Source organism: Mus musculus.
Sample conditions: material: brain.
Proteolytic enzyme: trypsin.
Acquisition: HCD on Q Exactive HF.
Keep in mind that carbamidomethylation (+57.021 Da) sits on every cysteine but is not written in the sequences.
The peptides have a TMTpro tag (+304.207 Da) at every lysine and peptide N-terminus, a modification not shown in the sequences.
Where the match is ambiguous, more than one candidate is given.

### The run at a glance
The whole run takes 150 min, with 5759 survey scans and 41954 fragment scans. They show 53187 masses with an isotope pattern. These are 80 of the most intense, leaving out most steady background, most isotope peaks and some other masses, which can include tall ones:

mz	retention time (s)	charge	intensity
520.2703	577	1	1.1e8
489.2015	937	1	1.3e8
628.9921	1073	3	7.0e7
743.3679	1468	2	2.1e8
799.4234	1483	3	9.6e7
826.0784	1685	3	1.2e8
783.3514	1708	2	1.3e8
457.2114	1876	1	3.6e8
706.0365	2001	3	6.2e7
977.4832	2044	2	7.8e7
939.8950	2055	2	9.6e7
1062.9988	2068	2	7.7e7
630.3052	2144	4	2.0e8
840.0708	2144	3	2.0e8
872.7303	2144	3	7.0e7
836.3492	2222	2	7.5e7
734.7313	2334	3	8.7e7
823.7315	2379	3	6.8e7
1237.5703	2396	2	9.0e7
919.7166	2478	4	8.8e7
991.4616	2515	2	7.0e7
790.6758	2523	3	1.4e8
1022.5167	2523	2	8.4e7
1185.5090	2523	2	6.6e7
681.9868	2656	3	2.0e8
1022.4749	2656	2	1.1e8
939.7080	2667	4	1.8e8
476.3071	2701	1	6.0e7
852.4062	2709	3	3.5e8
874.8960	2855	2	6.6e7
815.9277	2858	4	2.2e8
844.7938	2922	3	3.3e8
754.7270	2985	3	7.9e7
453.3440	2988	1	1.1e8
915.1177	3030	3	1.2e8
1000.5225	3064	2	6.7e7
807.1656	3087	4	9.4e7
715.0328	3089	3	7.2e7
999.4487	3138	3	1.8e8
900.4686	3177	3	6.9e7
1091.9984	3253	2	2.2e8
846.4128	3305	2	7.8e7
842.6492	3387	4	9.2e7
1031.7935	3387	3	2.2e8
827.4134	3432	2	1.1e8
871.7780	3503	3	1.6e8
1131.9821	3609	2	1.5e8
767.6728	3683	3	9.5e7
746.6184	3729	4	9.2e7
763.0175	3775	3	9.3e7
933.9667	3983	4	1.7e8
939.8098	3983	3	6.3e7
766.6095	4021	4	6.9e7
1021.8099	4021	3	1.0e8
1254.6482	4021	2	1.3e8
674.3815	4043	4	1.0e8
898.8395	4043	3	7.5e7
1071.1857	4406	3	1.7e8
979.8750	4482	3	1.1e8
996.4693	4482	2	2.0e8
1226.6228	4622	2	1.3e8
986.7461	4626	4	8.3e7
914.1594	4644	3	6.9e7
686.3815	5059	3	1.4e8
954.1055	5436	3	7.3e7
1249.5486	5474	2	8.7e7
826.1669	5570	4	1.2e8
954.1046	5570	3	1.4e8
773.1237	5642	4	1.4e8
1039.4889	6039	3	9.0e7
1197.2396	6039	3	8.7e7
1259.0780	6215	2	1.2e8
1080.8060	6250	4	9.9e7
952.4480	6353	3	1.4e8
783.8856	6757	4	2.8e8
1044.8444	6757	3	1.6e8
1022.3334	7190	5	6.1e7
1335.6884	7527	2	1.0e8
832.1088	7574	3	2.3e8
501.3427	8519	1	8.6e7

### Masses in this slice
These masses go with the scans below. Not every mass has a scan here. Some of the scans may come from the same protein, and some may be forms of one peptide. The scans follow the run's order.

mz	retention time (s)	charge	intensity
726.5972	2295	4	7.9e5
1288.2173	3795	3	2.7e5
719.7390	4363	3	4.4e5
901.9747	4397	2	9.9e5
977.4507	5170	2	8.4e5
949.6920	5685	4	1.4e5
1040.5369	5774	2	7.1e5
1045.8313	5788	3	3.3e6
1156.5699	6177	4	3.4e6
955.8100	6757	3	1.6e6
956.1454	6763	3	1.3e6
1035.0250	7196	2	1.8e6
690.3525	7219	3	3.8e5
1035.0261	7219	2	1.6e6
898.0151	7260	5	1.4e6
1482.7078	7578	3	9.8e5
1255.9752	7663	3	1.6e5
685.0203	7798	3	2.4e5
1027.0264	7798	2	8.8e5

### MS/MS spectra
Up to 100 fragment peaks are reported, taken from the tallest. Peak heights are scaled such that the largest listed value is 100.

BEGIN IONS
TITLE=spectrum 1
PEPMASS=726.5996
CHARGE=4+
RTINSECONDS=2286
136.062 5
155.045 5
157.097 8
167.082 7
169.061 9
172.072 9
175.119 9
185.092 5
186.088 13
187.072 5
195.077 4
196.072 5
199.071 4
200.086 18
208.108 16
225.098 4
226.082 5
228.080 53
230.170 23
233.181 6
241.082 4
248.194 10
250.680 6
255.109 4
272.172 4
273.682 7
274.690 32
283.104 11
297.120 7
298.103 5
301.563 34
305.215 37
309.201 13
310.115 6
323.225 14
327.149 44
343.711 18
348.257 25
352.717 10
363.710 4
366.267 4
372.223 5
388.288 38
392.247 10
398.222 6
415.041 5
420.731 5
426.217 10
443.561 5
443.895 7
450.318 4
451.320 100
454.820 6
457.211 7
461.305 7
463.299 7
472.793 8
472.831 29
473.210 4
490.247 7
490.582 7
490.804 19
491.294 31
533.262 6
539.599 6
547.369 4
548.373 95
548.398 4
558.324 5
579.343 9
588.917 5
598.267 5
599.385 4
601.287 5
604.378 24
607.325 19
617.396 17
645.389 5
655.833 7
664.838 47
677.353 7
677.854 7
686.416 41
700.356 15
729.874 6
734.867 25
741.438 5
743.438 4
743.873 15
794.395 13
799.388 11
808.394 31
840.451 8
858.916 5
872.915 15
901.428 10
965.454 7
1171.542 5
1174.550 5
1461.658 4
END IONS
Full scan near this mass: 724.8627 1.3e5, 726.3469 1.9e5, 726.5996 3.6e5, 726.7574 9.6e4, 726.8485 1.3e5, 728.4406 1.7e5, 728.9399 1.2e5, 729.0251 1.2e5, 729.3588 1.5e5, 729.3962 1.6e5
Hits:
1) WLHSGRGDDASEEGQNGSS(ph)PK isolated at M+1: 0.98
Ion assignments: 172.072: internal NG | 186.088: internal GQ | 187.072: internal DA | 225.098: internal HS | 274.690: y2++ | 305.215: whole tag | 309.201: y3-H3PO4++ | 352.717: y4-H3PO4++ | 443.561: b9+++ | 443.895: b9+++ iso1 | 451.320: y1+ | 463.299: a1+ | 491.294: b1+ | 548.373: y2+ | 601.287: b14+++ | 604.378: b2+ | 607.325: b8++ | 617.396: y3-H3PO4+ | 655.833: b9-H2O++ | 664.838: b9++ | 700.356: b10++ | 734.867: b11-H2O++ | 741.438: b3+ | 743.873: b11++ | 799.388: b12-H2O++ | 808.394: b12++ | 872.915: b13++ | 901.428: b14++ | 965.454: b15++

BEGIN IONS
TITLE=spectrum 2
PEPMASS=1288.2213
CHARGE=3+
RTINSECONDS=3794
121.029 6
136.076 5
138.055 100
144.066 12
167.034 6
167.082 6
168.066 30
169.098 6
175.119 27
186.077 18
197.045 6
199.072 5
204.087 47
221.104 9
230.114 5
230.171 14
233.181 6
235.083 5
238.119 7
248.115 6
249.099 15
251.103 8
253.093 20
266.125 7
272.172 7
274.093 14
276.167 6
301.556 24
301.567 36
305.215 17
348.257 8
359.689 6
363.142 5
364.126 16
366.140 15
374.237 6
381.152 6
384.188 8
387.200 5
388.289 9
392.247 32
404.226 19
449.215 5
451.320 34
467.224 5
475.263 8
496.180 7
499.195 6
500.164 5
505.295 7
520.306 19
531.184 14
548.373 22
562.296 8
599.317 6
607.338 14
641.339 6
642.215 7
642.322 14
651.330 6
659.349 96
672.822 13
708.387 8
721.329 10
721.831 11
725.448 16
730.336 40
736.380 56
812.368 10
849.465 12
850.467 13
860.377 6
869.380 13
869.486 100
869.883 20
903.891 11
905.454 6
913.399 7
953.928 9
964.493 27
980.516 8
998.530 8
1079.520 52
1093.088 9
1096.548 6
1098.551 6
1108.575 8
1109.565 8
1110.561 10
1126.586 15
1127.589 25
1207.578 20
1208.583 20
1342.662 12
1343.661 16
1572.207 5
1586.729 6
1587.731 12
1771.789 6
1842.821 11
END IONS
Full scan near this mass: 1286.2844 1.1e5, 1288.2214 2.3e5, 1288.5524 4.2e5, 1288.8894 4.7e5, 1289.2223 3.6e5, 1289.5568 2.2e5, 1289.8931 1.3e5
Hits:
1) SQSELDDQHDYDS(ph)VASDEDTDQEPLPSAGATR: 0.90
2) SQSELDDQHDYDSVAS(ph)DEDTDQEPLPSAGATR: 0.05
Same sequence; the site is what is uncertain.
Ion assignments for the first candidate: 136.076: immonium Y | 175.119: y1+ | 230.114: internal GAT | 253.093: internal HD | 266.125: internal QH | 276.167: y2+ | 305.215: whole tag | 381.152: internal DQH | 384.188: internal PSAGA | 387.200: y4-NH3+ | 392.247: b1+ | 404.226: y4+ | 475.263: y5+ | 496.180: internal DDQH | 520.306: b2+ | 531.184: internal HDYD | 562.296: y6+ | 607.338: b3+ | 641.339: y7-H2O+ | 642.322: y7-NH3+ | 659.349: y7+ | 672.822: b9++ | 708.387: a4+ | 721.329: b10-H2O++ | 721.831: b10-H2O++ iso1 | 730.336: b10++ | 736.380: b4+ | 849.465: b5+ | 850.467: b5+ iso1 | 860.377: b12-H2O++ | 869.380: b12++ | 869.486: y9+ | 869.883: b12++ iso1 | 903.891: b13-H3PO4++ | 964.493: b6+ | 980.516: y10-H2O+ | 998.530: y10+ | 1079.520: b7+ | 1108.575: y11-H2O+ | 1109.565: y11-NH3+ | 1110.561: y11-NH3+ iso1 | 1126.586: y11+ | 1207.578: b8+ | 1208.583: b8+ iso1 | 1342.662: y13+ | 1343.661: y13+ iso1 | 1586.729: y15+

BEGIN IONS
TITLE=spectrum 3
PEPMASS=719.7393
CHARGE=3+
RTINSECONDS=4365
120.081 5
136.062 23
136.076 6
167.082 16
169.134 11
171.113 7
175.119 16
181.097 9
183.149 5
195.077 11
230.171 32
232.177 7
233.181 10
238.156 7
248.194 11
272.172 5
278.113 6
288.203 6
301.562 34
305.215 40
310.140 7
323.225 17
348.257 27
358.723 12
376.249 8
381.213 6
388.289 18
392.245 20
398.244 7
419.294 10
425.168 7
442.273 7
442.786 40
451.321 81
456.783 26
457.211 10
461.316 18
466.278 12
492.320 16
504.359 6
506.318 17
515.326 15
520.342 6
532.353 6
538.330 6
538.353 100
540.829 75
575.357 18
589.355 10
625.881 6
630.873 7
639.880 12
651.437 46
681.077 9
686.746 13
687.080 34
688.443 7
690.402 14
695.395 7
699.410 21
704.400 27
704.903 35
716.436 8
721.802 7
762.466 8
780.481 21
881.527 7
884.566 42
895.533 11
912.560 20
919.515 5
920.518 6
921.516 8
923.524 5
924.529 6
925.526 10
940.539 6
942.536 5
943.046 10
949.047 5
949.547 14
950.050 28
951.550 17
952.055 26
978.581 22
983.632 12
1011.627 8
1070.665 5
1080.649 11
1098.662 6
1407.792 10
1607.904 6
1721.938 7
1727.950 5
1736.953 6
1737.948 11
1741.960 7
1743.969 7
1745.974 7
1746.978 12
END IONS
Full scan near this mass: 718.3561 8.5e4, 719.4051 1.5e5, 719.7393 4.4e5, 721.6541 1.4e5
Hits:
1) RAPSPVVS(ph)PTELSK isolated at M+1: 0.99
Ion assignments: 305.215: whole tag | 358.723: b4++ | 381.213: internal PSPV | 398.244: b5-H2O++ | 451.321: y1+ | 456.783: b6++ | 461.316: b1+ | 504.359: a2+ | 506.318: b7++ | 515.326: b2-NH3+ | 520.342: y2-H2O+ | 532.353: b2+ | 538.353: y2+ | 540.829: b8-H3PO4++ | 589.355: b9-H3PO4++ | 639.880: b10-H3PO4++ | 651.437: y3+ | 686.746: p-H3PO4+++ | 687.080: p-H3PO4+++ iso1 | 688.443: a4+ | 699.410: b4-NH3+ | 704.400: b11-H3PO4++ | 704.903: b11-H3PO4++ iso1 | 716.436: b4+ | 762.466: y4-H2O+ | 780.481: y4+ | 881.527: y5+ | 884.566: a6+ | 895.533: b6-NH3+ | 912.560: b6+ | 978.581: y6+ | 983.632: a7+ | 1011.627: b7+ | 1080.649: b8-H3PO4+ | 1407.792: b11-H3PO4+ | 1607.904: b13-H3PO4+

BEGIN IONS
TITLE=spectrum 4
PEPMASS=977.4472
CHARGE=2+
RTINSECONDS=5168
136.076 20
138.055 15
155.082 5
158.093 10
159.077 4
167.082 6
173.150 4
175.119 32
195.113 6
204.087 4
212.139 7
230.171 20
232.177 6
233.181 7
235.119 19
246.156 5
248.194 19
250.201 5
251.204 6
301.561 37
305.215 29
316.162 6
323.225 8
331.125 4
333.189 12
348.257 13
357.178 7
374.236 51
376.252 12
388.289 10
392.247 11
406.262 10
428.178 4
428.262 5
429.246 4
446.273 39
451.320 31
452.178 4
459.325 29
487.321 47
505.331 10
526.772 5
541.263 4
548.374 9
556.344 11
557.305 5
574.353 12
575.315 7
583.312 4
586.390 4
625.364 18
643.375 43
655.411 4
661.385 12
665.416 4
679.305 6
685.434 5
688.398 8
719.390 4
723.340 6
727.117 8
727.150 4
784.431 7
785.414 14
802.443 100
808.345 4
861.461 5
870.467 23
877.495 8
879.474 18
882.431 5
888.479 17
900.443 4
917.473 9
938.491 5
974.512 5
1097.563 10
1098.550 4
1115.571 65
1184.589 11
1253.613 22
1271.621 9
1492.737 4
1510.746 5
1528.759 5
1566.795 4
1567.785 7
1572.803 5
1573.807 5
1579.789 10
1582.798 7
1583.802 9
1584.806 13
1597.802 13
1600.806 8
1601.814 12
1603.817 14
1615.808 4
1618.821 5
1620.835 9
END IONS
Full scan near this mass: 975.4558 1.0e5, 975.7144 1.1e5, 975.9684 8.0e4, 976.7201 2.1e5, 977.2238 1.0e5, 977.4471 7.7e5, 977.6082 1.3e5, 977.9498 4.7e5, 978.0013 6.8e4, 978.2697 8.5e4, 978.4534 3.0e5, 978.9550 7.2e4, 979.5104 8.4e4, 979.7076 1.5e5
Hits:
1) SLS(ph)S(ph)PTDNLELSAR: 0.60
2) S(ph)LSS(ph)PTDNLELSAR: 0.40
Same sequence; the site is what is uncertain.
Ion assignments for the first candidate: 158.093: y1-NH3+ | 175.119: y1+ | 246.156: y2+ | 305.215: whole tag | 316.162: y3-NH3+ | 331.125: internal TDN | 333.189: y3+ | 357.178: internal NLE | 392.247: b1+ | 428.178: internal PTDN | 428.262: y4-H2O+ | 429.246: y4-NH3+ | 446.273: y4+ | 487.321: b2-H2O+ | 505.331: b2+ | 541.263: internal PTDNL | 557.305: y5-H2O+ | 574.353: b3-H3PO4+ | 575.315: y5+ | 688.398: y6+ | 784.431: y7-H2O+ | 785.414: y7-NH3+ | 802.443: y7+ | 900.443: y8-NH3+ | 917.473: y8+ | 1097.563: y10-H2O+ | 1098.550: y10-NH3+ | 1115.571: y10+ | 1184.589: y11-H3PO4+

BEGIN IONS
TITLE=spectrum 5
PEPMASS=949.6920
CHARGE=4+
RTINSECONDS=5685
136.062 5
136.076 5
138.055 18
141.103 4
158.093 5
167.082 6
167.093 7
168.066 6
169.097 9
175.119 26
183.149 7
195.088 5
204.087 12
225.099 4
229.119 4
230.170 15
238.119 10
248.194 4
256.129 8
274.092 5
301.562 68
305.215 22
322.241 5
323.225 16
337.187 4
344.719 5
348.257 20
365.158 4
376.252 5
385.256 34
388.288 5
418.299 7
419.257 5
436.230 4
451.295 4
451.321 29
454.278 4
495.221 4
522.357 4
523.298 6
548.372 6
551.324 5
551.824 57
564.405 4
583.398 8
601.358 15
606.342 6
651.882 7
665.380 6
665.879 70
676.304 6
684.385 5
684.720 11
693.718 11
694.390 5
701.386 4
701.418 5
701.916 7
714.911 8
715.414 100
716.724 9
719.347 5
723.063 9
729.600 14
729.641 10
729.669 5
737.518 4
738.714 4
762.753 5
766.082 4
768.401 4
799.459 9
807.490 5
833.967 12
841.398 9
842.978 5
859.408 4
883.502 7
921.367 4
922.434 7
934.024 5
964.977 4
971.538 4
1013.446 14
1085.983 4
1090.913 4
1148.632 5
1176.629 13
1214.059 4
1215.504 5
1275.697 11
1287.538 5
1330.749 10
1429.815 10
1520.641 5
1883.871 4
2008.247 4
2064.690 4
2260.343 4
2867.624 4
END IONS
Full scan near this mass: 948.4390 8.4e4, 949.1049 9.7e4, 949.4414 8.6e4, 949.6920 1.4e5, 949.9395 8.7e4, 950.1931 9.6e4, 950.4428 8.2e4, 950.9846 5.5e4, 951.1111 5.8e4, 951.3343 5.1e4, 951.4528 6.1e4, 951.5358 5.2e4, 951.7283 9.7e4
Hits:
1) KYSDVEVPASVTGHSFAS(ph)DGDSGTCS(ph)PLR isolated at M+1: 0.30
2) KYSDVEVPAS(ph)VTGHSFASDGDSGTCS(ph)PLR isolated at M+1: 0.30
3) KYSDVEVPASVTGHS(ph)FASDGDSGTCS(ph)PLR isolated at M+1: 0.15
Same sequence; the site is what is uncertain.
Ion assignments for the first candidate: 136.076: immonium Y | 158.093: y1-NH3+ | 175.119: y1+ | 238.119: internal PAS-H2O | 256.129: internal PAS | 305.215: whole tag | 385.256: y3+ | 454.278: y4-H3PO4+ | 551.824: b4++ | 601.358: b5++ | 665.879: b6++ | 693.718: b14+++ | 715.414: b7++ | 737.518: b1+ | 799.459: b9++ | 833.967: b10-H2O++ | 842.978: b10++ | 859.408: y8-H3PO4+ | 883.502: b11-H2O++ | 934.024: b12-H2O++ | 971.538: b13++ | 1090.913: y20-NH3++ | 1330.749: b6+ | 1429.815: b7+

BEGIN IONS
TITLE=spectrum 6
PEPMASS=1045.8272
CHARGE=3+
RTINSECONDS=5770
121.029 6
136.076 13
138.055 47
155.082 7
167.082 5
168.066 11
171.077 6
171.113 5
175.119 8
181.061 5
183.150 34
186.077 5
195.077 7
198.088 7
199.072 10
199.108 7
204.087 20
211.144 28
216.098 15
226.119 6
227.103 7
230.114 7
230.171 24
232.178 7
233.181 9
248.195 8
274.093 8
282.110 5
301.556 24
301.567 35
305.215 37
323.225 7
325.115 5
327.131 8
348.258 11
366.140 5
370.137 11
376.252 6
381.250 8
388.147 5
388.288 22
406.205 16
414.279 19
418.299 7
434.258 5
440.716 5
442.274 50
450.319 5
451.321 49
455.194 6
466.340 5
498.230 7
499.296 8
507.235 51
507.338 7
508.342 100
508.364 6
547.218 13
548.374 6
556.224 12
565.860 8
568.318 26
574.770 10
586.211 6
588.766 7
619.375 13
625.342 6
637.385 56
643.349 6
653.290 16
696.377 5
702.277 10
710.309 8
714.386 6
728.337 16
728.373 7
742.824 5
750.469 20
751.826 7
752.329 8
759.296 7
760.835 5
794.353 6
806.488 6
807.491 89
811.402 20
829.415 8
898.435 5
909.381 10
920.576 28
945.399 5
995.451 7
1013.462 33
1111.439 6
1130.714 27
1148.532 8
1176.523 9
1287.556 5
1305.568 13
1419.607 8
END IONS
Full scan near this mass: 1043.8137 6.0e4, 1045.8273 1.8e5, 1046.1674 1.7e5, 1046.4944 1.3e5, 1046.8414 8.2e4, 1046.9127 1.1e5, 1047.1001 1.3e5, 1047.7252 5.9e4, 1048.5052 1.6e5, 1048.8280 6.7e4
Hits:
1) HGS(ph)GADSDYENTQSGDPLLGLEGK: 0.95
2) HGSGADS(ph)DYENTQSGDPLLGLEGK: 0.05
Same sequence; the site is what is uncertain.
Ion assignments for the first candidate: 136.076: immonium Y | 171.113: internal LG | 183.150: internal PL-CO | 198.088: internal NT-H2O | 211.144: internal PL | 216.098: internal NT | 230.114: internal TQ | 305.215: whole tag | 381.250: internal PLLG | 388.147: internal QSGD | 406.205: b6-H3PO4++ | 414.279: a1+ | 442.274: b1+ | 451.321: y1+ | 455.194: b6++ | 499.296: b2+ | 507.235: b8-H3PO4++ | 508.342: y2+ | 547.218: b8-H2O++ | 556.224: b8++ | 565.860: y8++ | 568.318: b3-H3PO4+ | 588.766: b9-H3PO4++ | 619.375: y3-H2O+ | 625.342: b4-H3PO4+ | 637.385: y3+ | 653.290: b10-H3PO4++ | 696.377: b5-H3PO4+ | 702.277: b10++ | 710.309: b11-H3PO4++ | 750.469: y4+ | 759.296: b11++ | 760.835: b12-H3PO4++ | 794.353: b5+ | 807.491: y5+ | 811.402: b6-H3PO4+ | 898.435: b7-H3PO4+ | 909.381: b6+ | 920.576: y6+ | 1013.462: b8-H3PO4+ | 1111.439: b8+ | 1130.714: y8+ | 1176.523: b9-H3PO4+ | 1305.568: b10-H3PO4+ | 1419.607: b11-H3PO4+

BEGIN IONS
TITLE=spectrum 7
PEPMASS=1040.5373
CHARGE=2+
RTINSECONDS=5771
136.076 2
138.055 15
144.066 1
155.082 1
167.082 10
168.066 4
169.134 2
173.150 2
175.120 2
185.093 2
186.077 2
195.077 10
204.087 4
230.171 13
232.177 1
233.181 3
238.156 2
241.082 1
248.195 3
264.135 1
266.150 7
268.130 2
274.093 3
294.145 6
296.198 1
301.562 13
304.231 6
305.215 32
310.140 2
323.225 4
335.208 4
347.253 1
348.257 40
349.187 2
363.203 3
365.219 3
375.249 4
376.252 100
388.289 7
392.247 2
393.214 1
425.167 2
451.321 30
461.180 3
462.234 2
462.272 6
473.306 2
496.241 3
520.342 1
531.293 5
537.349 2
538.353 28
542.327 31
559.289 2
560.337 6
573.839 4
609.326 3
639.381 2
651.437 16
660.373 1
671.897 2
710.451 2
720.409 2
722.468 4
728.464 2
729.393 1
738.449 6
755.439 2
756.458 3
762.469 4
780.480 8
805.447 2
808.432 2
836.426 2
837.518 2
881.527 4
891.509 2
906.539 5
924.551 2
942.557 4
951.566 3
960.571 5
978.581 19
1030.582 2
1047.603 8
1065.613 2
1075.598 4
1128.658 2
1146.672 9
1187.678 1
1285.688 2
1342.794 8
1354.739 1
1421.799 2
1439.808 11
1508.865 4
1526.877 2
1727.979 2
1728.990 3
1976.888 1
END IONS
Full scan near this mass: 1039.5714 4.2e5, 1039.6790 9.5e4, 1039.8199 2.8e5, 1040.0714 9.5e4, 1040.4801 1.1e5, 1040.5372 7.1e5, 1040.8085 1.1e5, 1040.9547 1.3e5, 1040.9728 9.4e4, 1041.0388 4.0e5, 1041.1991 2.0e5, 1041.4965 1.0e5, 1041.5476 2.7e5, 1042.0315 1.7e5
Hits:
1) APS(ph)PVVS(ph)PTELSK: 0.99
Ion assignments: 296.198: internal PVV | 305.215: whole tag | 348.257: a1+ | 376.252: b1+ | 451.321: y1+ | 461.180: internal PS(ph)PV | 473.306: b2+ | 520.342: y2-H2O+ | 538.353: y2+ | 542.327: b3-H3PO4+ | 573.839: y8-H3PO4++ | 639.381: b4-H3PO4+ | 651.437: y3+ | 671.897: y10-H3PO4++ | 738.449: b5-H3PO4+ | 762.469: y4-H2O+ | 780.480: y4+ | 808.432: a5+ | 836.426: b5+ | 837.518: b6-H3PO4+ | 881.527: y5+ | 960.571: y6-H2O+ | 978.581: y6+ | 1047.603: y7-H3PO4+ | 1146.672: y8-H3PO4+ | 1342.794: y10-H3PO4+

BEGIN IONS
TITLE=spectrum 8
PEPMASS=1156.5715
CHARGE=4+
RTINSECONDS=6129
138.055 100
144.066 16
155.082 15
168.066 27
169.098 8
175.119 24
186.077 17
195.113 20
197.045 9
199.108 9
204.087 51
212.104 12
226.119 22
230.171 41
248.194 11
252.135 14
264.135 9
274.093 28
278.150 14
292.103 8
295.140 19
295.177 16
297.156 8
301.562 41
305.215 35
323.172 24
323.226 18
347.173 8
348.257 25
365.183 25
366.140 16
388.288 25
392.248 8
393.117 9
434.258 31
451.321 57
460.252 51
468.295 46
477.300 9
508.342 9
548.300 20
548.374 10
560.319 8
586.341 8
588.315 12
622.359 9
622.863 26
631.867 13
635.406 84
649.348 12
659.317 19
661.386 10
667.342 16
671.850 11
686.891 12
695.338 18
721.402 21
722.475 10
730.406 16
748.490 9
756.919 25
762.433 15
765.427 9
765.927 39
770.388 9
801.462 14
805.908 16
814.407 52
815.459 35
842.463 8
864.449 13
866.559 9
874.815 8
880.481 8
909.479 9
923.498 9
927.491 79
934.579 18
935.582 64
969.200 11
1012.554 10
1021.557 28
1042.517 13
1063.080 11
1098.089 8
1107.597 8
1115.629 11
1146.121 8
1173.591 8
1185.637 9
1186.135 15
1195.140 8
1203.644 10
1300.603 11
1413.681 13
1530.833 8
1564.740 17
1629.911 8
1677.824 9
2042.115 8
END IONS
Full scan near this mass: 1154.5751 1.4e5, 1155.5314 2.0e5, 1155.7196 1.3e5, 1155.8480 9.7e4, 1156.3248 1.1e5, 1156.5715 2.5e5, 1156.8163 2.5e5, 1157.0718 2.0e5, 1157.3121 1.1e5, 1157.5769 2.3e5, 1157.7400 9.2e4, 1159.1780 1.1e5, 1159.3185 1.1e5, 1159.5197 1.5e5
Hits:
1) EKS(ph)PPDQSAVPNT(ph)PPST(ph)PVKLEEDLPQEPTSR: 0.85
2) EKS(ph)PPDQSAVPNTPPS(ph)T(ph)PVKLEEDLPQEPTSR: 0.05
3) EKS(ph)PPDQSAVPNT(ph)PPS(ph)TPVKLEEDLPQEPTSR: 0.05
Same sequence; the site is what is uncertain.
Ion assignments for the first candidate: 175.119: y1+ | 305.215: whole tag | 393.117: internal PNT(ph) | 434.258: b1+ | 460.252: y4+ | 468.295: b3-H3PO4++ | 622.863: b6-H3PO4++ | 671.850: b6++ | 686.891: b7-H3PO4++ | 730.406: b8-H3PO4++ | 765.927: b9-H3PO4++ | 770.388: b8-H2O++ | 805.908: b9-H2O++ | 814.407: y7+ | 815.459: b10-H3PO4++ | 864.449: b10++ | 866.559: b2+ | 909.479: y8-H2O+ | 923.498: y13++ | 927.491: y8+ | 935.582: b3-H3PO4+ | 1012.554: y15-H2O++ | 1021.557: y15++ | 1042.517: y9+ | 1063.080: y16-H3PO4++ | 1203.644: y19-H3PO4++ | 1300.603: y11+ | 1413.681: y12+ | 1530.833: b9-H3PO4+ | 1629.911: b10-H3PO4+ | 2042.115: y15+

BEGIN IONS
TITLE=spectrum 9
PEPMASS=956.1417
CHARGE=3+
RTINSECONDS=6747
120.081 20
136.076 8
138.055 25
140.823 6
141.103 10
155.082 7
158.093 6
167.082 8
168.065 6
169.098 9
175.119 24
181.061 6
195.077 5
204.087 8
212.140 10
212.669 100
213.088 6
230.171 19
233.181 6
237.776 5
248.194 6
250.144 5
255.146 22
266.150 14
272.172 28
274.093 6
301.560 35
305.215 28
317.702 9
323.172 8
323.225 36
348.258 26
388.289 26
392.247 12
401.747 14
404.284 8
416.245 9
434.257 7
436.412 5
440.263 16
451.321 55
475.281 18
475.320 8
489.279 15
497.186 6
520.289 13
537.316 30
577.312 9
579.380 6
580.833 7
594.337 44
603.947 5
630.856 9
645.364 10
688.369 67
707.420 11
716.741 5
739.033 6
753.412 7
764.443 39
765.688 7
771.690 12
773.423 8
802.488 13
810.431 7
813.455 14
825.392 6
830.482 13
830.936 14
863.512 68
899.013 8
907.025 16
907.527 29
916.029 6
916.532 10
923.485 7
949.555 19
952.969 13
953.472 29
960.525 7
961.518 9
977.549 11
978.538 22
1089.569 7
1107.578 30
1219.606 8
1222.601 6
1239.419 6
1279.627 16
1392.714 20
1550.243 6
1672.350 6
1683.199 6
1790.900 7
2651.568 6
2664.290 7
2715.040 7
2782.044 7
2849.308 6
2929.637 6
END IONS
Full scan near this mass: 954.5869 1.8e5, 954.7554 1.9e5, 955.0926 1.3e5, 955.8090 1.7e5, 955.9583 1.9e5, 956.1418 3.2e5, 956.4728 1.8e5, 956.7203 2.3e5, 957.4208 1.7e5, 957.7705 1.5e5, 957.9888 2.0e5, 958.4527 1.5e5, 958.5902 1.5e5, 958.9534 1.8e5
Hits:
1) RNSPAFLST(ph)DLGDEDVGLGPPAPR isolated at M+1: 0.50
2) RNSPAFLS(ph)TDLGDEDVGLGPPAPR isolated at M+1: 0.50
Same sequence; the site is what is uncertain.
Ion assignments for the first candidate: 120.081: immonium F | 141.103: internal PA-CO | 155.082: internal GP | 158.093: y1-NH3+ | 169.098: internal PA | 175.119: y1+ | 255.146: y2-NH3+ | 266.150: internal PPA | 272.172: y2+ | 305.215: whole tag | 323.172: internal GPPA | 440.263: y4+ | 489.279: b6++ | 520.289: y5-NH3+ | 537.316: y5+ | 577.312: y6-NH3+ | 594.337: y6+ | 630.856: b9-H3PO4++ | 645.364: b3-NH3+ | 688.369: b10-H3PO4++ | 707.420: y7+ | 764.443: y8+ | 773.423: b12-H3PO4++ | 802.488: a5+ | 813.455: b5-NH3+ | 830.482: b5+ | 830.936: b13-H3PO4++ | 863.512: y9+ | 949.555: a6+ | 952.969: b15-H3PO4++ | 953.472: b15-H3PO4++ iso1 | 960.525: b6-NH3+ | 961.518: y10-NH3+ | 977.549: b6+ | 978.538: y10+ | 1089.569: y11-H2O+ | 1107.578: y11+ | 1222.601: y12+ | 1279.627: y13+ | 1392.714: y14+ | 1790.900: y18-H3PO4+

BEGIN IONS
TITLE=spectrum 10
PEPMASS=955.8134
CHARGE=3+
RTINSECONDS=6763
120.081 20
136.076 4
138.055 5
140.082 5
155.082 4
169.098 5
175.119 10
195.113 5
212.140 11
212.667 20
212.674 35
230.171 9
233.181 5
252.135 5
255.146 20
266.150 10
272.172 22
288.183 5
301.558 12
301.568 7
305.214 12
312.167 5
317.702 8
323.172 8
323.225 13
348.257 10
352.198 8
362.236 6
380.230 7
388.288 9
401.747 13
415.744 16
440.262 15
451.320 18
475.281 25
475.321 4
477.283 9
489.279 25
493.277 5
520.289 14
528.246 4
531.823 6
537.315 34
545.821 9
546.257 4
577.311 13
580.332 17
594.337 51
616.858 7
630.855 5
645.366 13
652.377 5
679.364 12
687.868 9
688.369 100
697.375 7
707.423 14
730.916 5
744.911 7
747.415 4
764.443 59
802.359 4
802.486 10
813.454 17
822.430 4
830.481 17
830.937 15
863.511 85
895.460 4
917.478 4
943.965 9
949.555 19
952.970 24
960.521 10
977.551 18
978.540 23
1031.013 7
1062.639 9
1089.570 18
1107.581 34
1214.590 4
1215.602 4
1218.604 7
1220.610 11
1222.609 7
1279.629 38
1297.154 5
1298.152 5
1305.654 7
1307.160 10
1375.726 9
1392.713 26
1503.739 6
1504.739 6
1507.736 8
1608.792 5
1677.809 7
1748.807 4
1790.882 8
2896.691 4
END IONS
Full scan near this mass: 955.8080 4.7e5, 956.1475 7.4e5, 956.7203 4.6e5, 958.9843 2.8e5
Hits:
1) RNSPAFLS(ph)TDLGDEDVGLGPPAPR: 0.98
Ion assignments: 120.081: immonium F | 155.082: internal GP | 169.098: internal PA | 175.119: y1+ | 195.113: internal PP | 252.135: internal GPP | 255.146: y2-NH3+ | 266.150: internal PPA | 272.172: y2+ | 288.183: b2++ | 305.214: whole tag | 323.172: internal GPPA | 380.230: b4++ | 415.744: b5++ | 440.262: y4+ | 489.279: b6++ | 520.289: y5-NH3+ | 537.315: y5+ | 545.821: b7++ | 577.311: y6-NH3+ | 580.332: b8-H3PO4++ | 594.337: y6+ | 630.855: b9-H3PO4++ | 645.366: b3-NH3+ | 688.369: b10-H3PO4++ | 707.423: y7+ | 744.911: b11-H3PO4++ | 747.415: y8-NH3+ | 764.443: y8+ | 802.486: a5+ | 813.454: b5-NH3+ | 830.481: b5+ | 830.937: b13-H3PO4++ | 863.511: y9+ | 895.460: b14-H3PO4++ | 949.555: a6+ | 952.970: b15-H3PO4++ | 960.521: b6-NH3+ | 977.551: b6+ | 978.540: y10+ | 1031.013: b17-H3PO4++ | 1089.570: y11-H2O+ | 1107.581: y11+ | 1222.609: y12+ | 1279.629: y13+ | 1375.726: b10-H3PO4+ | 1392.713: y14+ | 1507.736: y15+ | 1608.792: y16+ | 1677.809: y17-H3PO4+ | 1790.882: y18-H3PO4+

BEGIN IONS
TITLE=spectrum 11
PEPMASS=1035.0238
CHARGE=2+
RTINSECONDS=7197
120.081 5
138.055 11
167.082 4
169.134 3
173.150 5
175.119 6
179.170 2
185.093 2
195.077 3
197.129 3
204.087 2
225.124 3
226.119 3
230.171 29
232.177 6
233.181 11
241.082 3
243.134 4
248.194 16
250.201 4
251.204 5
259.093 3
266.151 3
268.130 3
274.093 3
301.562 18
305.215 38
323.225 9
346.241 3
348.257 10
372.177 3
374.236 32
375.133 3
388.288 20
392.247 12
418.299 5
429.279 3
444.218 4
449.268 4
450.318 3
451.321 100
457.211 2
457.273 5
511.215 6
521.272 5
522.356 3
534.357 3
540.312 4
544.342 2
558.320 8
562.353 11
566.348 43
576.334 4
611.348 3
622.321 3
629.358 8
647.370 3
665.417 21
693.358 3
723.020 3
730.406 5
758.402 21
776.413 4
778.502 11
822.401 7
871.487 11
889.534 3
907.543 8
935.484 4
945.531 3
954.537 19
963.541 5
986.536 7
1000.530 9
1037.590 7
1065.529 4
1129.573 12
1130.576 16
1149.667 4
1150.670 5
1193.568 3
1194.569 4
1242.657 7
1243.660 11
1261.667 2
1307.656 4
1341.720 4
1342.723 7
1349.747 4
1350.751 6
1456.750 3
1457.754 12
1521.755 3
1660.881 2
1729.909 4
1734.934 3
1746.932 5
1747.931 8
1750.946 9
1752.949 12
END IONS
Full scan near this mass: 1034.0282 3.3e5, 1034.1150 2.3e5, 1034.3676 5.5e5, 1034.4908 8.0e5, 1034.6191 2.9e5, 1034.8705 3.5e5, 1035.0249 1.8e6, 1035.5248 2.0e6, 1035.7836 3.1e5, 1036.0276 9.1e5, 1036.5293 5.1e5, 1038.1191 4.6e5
Hits:
1) SM(ox)T(ph)AELEELVDK: 0.55
2) S(ph)M(ox)TAELEELVDK: 0.40
Same sequence; the site is what is uncertain.
Ion assignments for the first candidate: 305.215: whole tag | 372.177: internal ELE | 392.247: b1+ | 451.321: y1+ | 521.272: b2-H2O+ | 566.348: y2+ | 622.321: b3-H3PO4+ | 665.417: y3+ | 693.358: b4-H3PO4+ | 778.502: y4+ | 822.401: b5-H3PO4+ | 889.534: y5-H2O+ | 907.543: y5+ | 935.484: b6-H3PO4+ | 1149.667: y7+ | 1150.670: y7+ iso1 | 1193.568: b8-H3PO4+ | 1194.569: b8-H3PO4+ iso1 | 1349.747: y9+ | 1350.751: y9+ iso1

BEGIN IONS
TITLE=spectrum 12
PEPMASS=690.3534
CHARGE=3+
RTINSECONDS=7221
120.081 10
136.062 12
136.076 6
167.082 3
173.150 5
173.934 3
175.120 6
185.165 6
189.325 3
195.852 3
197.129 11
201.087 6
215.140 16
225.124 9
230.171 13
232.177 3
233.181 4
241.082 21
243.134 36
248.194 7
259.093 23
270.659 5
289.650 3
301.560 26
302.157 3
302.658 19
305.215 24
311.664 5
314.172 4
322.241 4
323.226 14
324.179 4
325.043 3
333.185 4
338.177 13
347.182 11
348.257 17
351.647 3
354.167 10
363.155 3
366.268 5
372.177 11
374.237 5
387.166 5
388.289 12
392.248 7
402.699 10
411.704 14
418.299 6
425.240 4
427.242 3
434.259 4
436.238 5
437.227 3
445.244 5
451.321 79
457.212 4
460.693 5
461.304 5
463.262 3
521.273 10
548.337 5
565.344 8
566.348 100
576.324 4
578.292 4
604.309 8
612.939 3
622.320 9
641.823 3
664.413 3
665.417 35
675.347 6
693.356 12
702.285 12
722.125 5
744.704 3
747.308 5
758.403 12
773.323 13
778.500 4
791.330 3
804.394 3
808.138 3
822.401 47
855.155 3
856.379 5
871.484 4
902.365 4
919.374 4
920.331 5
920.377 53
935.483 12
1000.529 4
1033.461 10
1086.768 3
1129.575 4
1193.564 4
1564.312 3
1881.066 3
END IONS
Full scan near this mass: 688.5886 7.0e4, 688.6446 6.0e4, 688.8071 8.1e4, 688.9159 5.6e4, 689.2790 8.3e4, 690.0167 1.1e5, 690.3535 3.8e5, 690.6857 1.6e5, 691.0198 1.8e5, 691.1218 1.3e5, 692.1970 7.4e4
Hits:
1) S(ph)M(ox)TAELEELVDK: 0.95
2) SM(ox)T(ph)AELEELVDK: 0.05
Same sequence; the site is what is uncertain.
Ion assignments for the first candidate: 201.087: internal AE | 215.140: internal EL-CO | 225.124: internal EL-H2O | 241.082: internal EE-H2O | 243.134: internal EL | 259.093: internal EE | 305.215: whole tag | 314.172: internal AEL | 354.167: internal ELE-H2O | 372.177: internal ELE | 451.321: y1+ | 521.273: b2-H3PO4+ | 548.337: y2-H2O+ | 566.348: y2+ | 622.320: b3-H3PO4+ | 665.417: y3+ | 693.356: b4-H3PO4+ | 702.285: b3-H2O+ | 773.323: b4-H2O+ | 778.500: y4+ | 791.330: b4+ | 822.401: b5-H3PO4+ | 856.379: b5-CH4SO+ | 902.365: b5-H2O+ | 920.377: b5+ | 935.483: b6-H3PO4+ | 1033.461: b6+ | 1193.564: b8-H3PO4+

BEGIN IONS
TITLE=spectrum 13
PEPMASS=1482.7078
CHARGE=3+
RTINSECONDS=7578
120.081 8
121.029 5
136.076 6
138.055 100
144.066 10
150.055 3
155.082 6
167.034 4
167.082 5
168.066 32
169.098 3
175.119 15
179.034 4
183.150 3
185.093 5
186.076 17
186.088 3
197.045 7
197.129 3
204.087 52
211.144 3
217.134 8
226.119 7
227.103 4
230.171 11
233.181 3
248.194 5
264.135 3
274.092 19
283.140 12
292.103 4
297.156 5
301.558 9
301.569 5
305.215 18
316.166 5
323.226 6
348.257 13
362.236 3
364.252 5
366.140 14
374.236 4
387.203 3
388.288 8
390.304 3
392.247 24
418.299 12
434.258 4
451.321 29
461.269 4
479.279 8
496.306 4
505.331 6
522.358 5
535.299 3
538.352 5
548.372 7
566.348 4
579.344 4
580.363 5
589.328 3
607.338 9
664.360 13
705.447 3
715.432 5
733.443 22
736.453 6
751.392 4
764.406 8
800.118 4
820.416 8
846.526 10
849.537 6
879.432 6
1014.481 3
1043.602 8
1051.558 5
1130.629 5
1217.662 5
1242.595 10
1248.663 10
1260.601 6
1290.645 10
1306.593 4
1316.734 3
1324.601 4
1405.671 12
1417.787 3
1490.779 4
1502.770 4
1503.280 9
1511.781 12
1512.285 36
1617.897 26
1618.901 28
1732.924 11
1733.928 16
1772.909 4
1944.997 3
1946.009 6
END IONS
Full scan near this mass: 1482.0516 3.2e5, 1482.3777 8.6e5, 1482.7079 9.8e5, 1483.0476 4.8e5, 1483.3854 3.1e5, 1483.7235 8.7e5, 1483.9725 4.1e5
Hits:
1) SSQGSS(ph)M(ox)EIDPQ(deam)ATEPGQLRPDDSLTVSSPFAAAIAGAVR isolated at M+1: 0.50
2) SSQGSS(ph)M(ox)EIDPQATEPGQLRPDDSLTVSSPFAAAIAGAVR isolated at M+2: 0.35
3) SSQGSS(ph)M(ox)EIDPQATEPGQ(deam)LRPDDSLTVSSPFAAAIAGAVR isolated at M+1: 0.05
A deamidated peptide is hard to tell from a heavier isotope of the unmodified one.
Ion assignments for the first candidate: 120.081: immonium F | 175.119: y1+ | 283.140: internal PGQ | 305.215: whole tag | 316.166: internal PFA | 364.252: a1+ | 387.203: internal PFAA | 392.247: b1+ | 461.269: b2-H2O+ | 479.279: b2+ | 579.344: a3+ | 589.328: b3-H2O+ | 607.338: b3+ | 664.360: b4+ | 751.392: b5+ | 820.416: b6-H3PO4+ | 1043.602: y11+ | 1130.629: y12+ | 1217.662: y13+ | 1248.663: y25++ | 1316.734: y14+ | 1324.601: b10-H3PO4+ | 1417.787: y15+ | 1503.280: y30-H2O++ | 1512.285: y30++ | 1617.897: y17+ | 1618.901: y17+ iso1 | 1732.924: y18+ | 1733.928: y18+ iso1 | 1944.997: y20+ | 1946.009: y20+ iso1

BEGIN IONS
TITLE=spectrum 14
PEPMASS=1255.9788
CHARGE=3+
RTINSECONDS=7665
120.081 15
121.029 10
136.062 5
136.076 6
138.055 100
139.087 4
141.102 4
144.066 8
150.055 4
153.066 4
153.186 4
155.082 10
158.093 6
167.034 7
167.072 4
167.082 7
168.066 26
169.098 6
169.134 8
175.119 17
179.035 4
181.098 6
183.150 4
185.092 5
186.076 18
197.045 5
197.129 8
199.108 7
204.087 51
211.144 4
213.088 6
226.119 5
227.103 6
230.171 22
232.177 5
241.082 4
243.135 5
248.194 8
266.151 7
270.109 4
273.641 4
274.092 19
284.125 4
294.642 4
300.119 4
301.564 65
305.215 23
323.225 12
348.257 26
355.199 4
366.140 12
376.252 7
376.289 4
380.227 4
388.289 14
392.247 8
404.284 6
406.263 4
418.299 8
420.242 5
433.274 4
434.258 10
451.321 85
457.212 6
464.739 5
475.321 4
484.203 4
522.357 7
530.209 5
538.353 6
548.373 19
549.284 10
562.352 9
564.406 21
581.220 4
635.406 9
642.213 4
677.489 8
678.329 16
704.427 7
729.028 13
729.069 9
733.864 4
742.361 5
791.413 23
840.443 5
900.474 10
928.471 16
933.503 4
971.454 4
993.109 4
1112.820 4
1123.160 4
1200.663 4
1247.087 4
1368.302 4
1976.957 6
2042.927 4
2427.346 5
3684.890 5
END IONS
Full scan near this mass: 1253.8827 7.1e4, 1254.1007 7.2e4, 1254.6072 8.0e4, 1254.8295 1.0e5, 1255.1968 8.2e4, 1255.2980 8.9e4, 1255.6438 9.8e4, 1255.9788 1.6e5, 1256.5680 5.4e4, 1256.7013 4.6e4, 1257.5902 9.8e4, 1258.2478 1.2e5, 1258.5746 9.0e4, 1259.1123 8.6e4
Hits:
1) EDELHPELESLDGDLDPGLPS(ph)TEDVILK isolated at M+2: 0.50
2) EDELHPELESLDGDLDPGLPST(ph)EDVILK isolated at M+2: 0.30
3) EDELHPELES(ph)LDGDLDPGLPSTEDVILK isolated at M+2: 0.05
Same sequence; the site is what is uncertain.
Ion assignments for the first candidate: 305.215: whole tag | 406.263: a1+ | 434.258: b1+ | 451.321: y1+ | 464.739: b5++ | 549.284: b2+ | 564.406: y2+ | 677.489: y3+ | 678.329: b3+ | 742.361: b10++ | 791.413: b4+ | 900.474: a5+ | 928.471: b5+

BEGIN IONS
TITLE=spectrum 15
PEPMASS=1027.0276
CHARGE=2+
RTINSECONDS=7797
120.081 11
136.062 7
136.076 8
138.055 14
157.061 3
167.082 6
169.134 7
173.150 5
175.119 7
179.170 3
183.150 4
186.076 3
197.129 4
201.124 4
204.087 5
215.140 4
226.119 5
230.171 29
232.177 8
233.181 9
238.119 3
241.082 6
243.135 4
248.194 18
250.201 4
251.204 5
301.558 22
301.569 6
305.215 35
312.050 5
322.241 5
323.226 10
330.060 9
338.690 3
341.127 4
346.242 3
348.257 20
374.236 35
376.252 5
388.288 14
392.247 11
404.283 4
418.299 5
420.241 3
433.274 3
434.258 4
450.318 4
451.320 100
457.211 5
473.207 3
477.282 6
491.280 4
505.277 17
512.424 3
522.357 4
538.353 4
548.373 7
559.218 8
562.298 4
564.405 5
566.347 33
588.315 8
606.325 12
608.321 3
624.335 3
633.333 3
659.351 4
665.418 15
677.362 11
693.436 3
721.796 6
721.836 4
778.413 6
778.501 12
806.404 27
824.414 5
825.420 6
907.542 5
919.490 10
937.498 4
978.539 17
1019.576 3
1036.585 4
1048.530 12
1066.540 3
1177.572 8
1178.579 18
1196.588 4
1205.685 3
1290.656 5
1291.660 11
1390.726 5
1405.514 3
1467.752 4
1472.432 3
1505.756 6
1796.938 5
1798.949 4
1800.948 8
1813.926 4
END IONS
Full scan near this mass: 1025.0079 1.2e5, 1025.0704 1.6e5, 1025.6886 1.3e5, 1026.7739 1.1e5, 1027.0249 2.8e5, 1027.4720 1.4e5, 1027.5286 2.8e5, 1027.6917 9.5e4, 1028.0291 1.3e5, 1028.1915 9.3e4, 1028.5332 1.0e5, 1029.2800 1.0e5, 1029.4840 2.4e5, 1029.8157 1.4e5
Against scan 12, this peptide measures about 16.00 Da lighter. The peaks in common include scan 12's y1+, y2+, y3+ and y4+.
Hits:
1) SMT(ph)AELEELVDK: 0.60
2) S(ph)MTAELEELVDK: 0.35
Same sequence; the site is what is uncertain.
Ion assignments for the first candidate: 305.215: whole tag | 392.247: b1+ | 451.320: y1+ | 505.277: b2-H2O+ | 566.347: y2+ | 606.325: b3-H3PO4+ | 665.418: y3+ | 677.362: b4-H3PO4+ | 778.501: y4+ | 806.404: b5-H3PO4+ | 907.542: y5+ | 919.490: b6-H3PO4+ | 1036.585: y6+ | 1048.530: b7-H3PO4+ | 1177.572: b8-H3PO4+ | 1290.656: b9-H3PO4+

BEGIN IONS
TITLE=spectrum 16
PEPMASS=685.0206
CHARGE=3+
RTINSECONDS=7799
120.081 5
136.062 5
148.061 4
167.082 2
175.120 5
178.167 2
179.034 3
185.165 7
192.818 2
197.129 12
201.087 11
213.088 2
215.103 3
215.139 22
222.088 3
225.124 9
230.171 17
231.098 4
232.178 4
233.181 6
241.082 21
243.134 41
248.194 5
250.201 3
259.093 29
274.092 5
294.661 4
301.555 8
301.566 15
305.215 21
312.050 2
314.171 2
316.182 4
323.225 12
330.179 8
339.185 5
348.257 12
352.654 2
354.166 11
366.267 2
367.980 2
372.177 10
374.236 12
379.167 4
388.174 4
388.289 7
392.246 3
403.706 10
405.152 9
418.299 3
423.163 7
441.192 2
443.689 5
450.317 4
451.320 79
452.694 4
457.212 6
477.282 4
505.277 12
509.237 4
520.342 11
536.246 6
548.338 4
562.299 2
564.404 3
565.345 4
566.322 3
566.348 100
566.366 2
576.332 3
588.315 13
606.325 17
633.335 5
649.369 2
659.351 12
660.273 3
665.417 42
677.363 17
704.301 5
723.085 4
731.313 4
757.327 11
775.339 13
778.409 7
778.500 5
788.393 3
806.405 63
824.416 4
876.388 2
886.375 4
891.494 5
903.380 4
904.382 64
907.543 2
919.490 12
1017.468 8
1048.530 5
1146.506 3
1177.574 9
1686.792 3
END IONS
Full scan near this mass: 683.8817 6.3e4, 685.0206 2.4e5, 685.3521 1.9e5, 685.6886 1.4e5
Against scan 12, this peptide measures about 16.00 Da lighter. Shared peaks include that scan's y1+, y2+, y3+ and y4+. Moved by the same mass: scan 12's b4+ to 775.339, b5+ to 904.382, b6+ to 1017.468.
Hits:
1) S(ph)MTAELEELVDK: 0.65
2) SMT(ph)AELEELVDK: 0.35
Same sequence; the site is what is uncertain.
Ion assignments for the first candidate: 201.087: internal AE | 215.103: internal VD | 215.139: internal EL-CO | 225.124: internal EL-H2O | 231.098: internal EE-CO | 241.082: internal EE-H2O | 243.134: internal EL | 259.093: internal EE | 305.215: whole tag | 314.171: internal AEL | 354.166: internal ELE-H2O | 372.177: internal ELE | 451.320: y1+ | 505.277: b2-H3PO4+ | 548.338: y2-H2O+ | 566.348: y2+ | 606.325: b3-H3PO4+ | 665.417: y3+ | 677.363: b4-H3PO4+ | 704.301: b3+ | 757.327: b4-H2O+ | 775.339: b4+ | 778.500: y4+ | 806.405: b5-H3PO4+ | 876.388: a5+ | 886.375: b5-H2O+ | 904.382: b5+ | 907.543: y5+ | 919.490: b6-H3PO4+ | 1017.468: b6+ | 1048.530: b7-H3PO4+ | 1146.506: b7+ | 1177.574: b8-H3PO4+

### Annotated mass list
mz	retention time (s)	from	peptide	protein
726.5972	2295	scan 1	WLHSGRGDDASEEGQNGSS(ph)PK isolated at M+1	Add1
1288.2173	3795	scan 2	SQSELDDQHDYDS(ph)VASDEDTDQEPLPSAGATR (site uncertain)	Git1
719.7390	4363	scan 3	RAPSPVVS(ph)PTELSK isolated at M+1	Shank2
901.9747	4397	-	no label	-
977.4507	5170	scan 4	SLS(ph)S(ph)PTDNLELSAR (site uncertain)	Git1
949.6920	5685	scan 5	KYSDVEVPASVTGHSFAS(ph)DGDSGTCS(ph)PLR isolated at M+1 (only a guess)	Add1, if the peptide is right
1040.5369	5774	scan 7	APS(ph)PVVS(ph)PTELSK	Shank2
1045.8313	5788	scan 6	HGS(ph)GADSDYENTQSGDPLLGLEGK (site uncertain)	Git1
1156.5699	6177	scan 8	EKS(ph)PPDQSAVPNT(ph)PPST(ph)PVKLEEDLPQEPTSR (site uncertain)	Add1
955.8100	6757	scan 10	RNSPAFLS(ph)TDLGDEDVGLGPPAPR	Shank2
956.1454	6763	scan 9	RNSPAFLST(ph)DLGDEDVGLGPPAPR isolated at M+1 (site uncertain)	Shank2
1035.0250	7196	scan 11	SM(ox)T(ph)AELEELVDK (site uncertain)	a variant or close relative of Shank2
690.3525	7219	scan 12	S(ph)M(ox)TAELEELVDK (site uncertain)	a variant or close relative of Shank2
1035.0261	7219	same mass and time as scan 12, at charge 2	S(ph)M(ox)TAELEELVDK (site uncertain)	a variant or close relative of Shank2
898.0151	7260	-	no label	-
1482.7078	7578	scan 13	SSQGSS(ph)M(ox)EIDPQ(deam)ATEPGQLRPDDSLTVSSPFAAAIAGAVR isolated at M+1 (uncertain)	Shank2
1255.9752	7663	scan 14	EDELHPELESLDGDLDPGLPS(ph)TEDVILK isolated at M+2 (site uncertain)	Git1
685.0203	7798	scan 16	S(ph)MTAELEELVDK (site uncertain)	a variant or close relative of Shank2
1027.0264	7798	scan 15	SMT(ph)AELEELVDK (site uncertain)	a variant or close relative of Shank2

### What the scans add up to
- Scans 1 and 8: 2 peptides of Alpha-adducin (Add1, Q9QYC0). These scans cover residues 447-467 and 598-629 of its 735 residues. Scan 5 may belong here too.
- Scans 2, 4, 6 and 14: 4 peptides of ARF GTPase-activating protein GIT1 (Git1, Q68FF6). These scans cover residues 368-413, 599-622 and 630-657 of its 770 residues.
- Scans 3, 7, 9, 10, 11, 12, 13, 15 and 16: 5 peptides of SH3 and multiple ankyrin repeat domains protein 2 (Shank2, Q80Z38) or of its close relatives.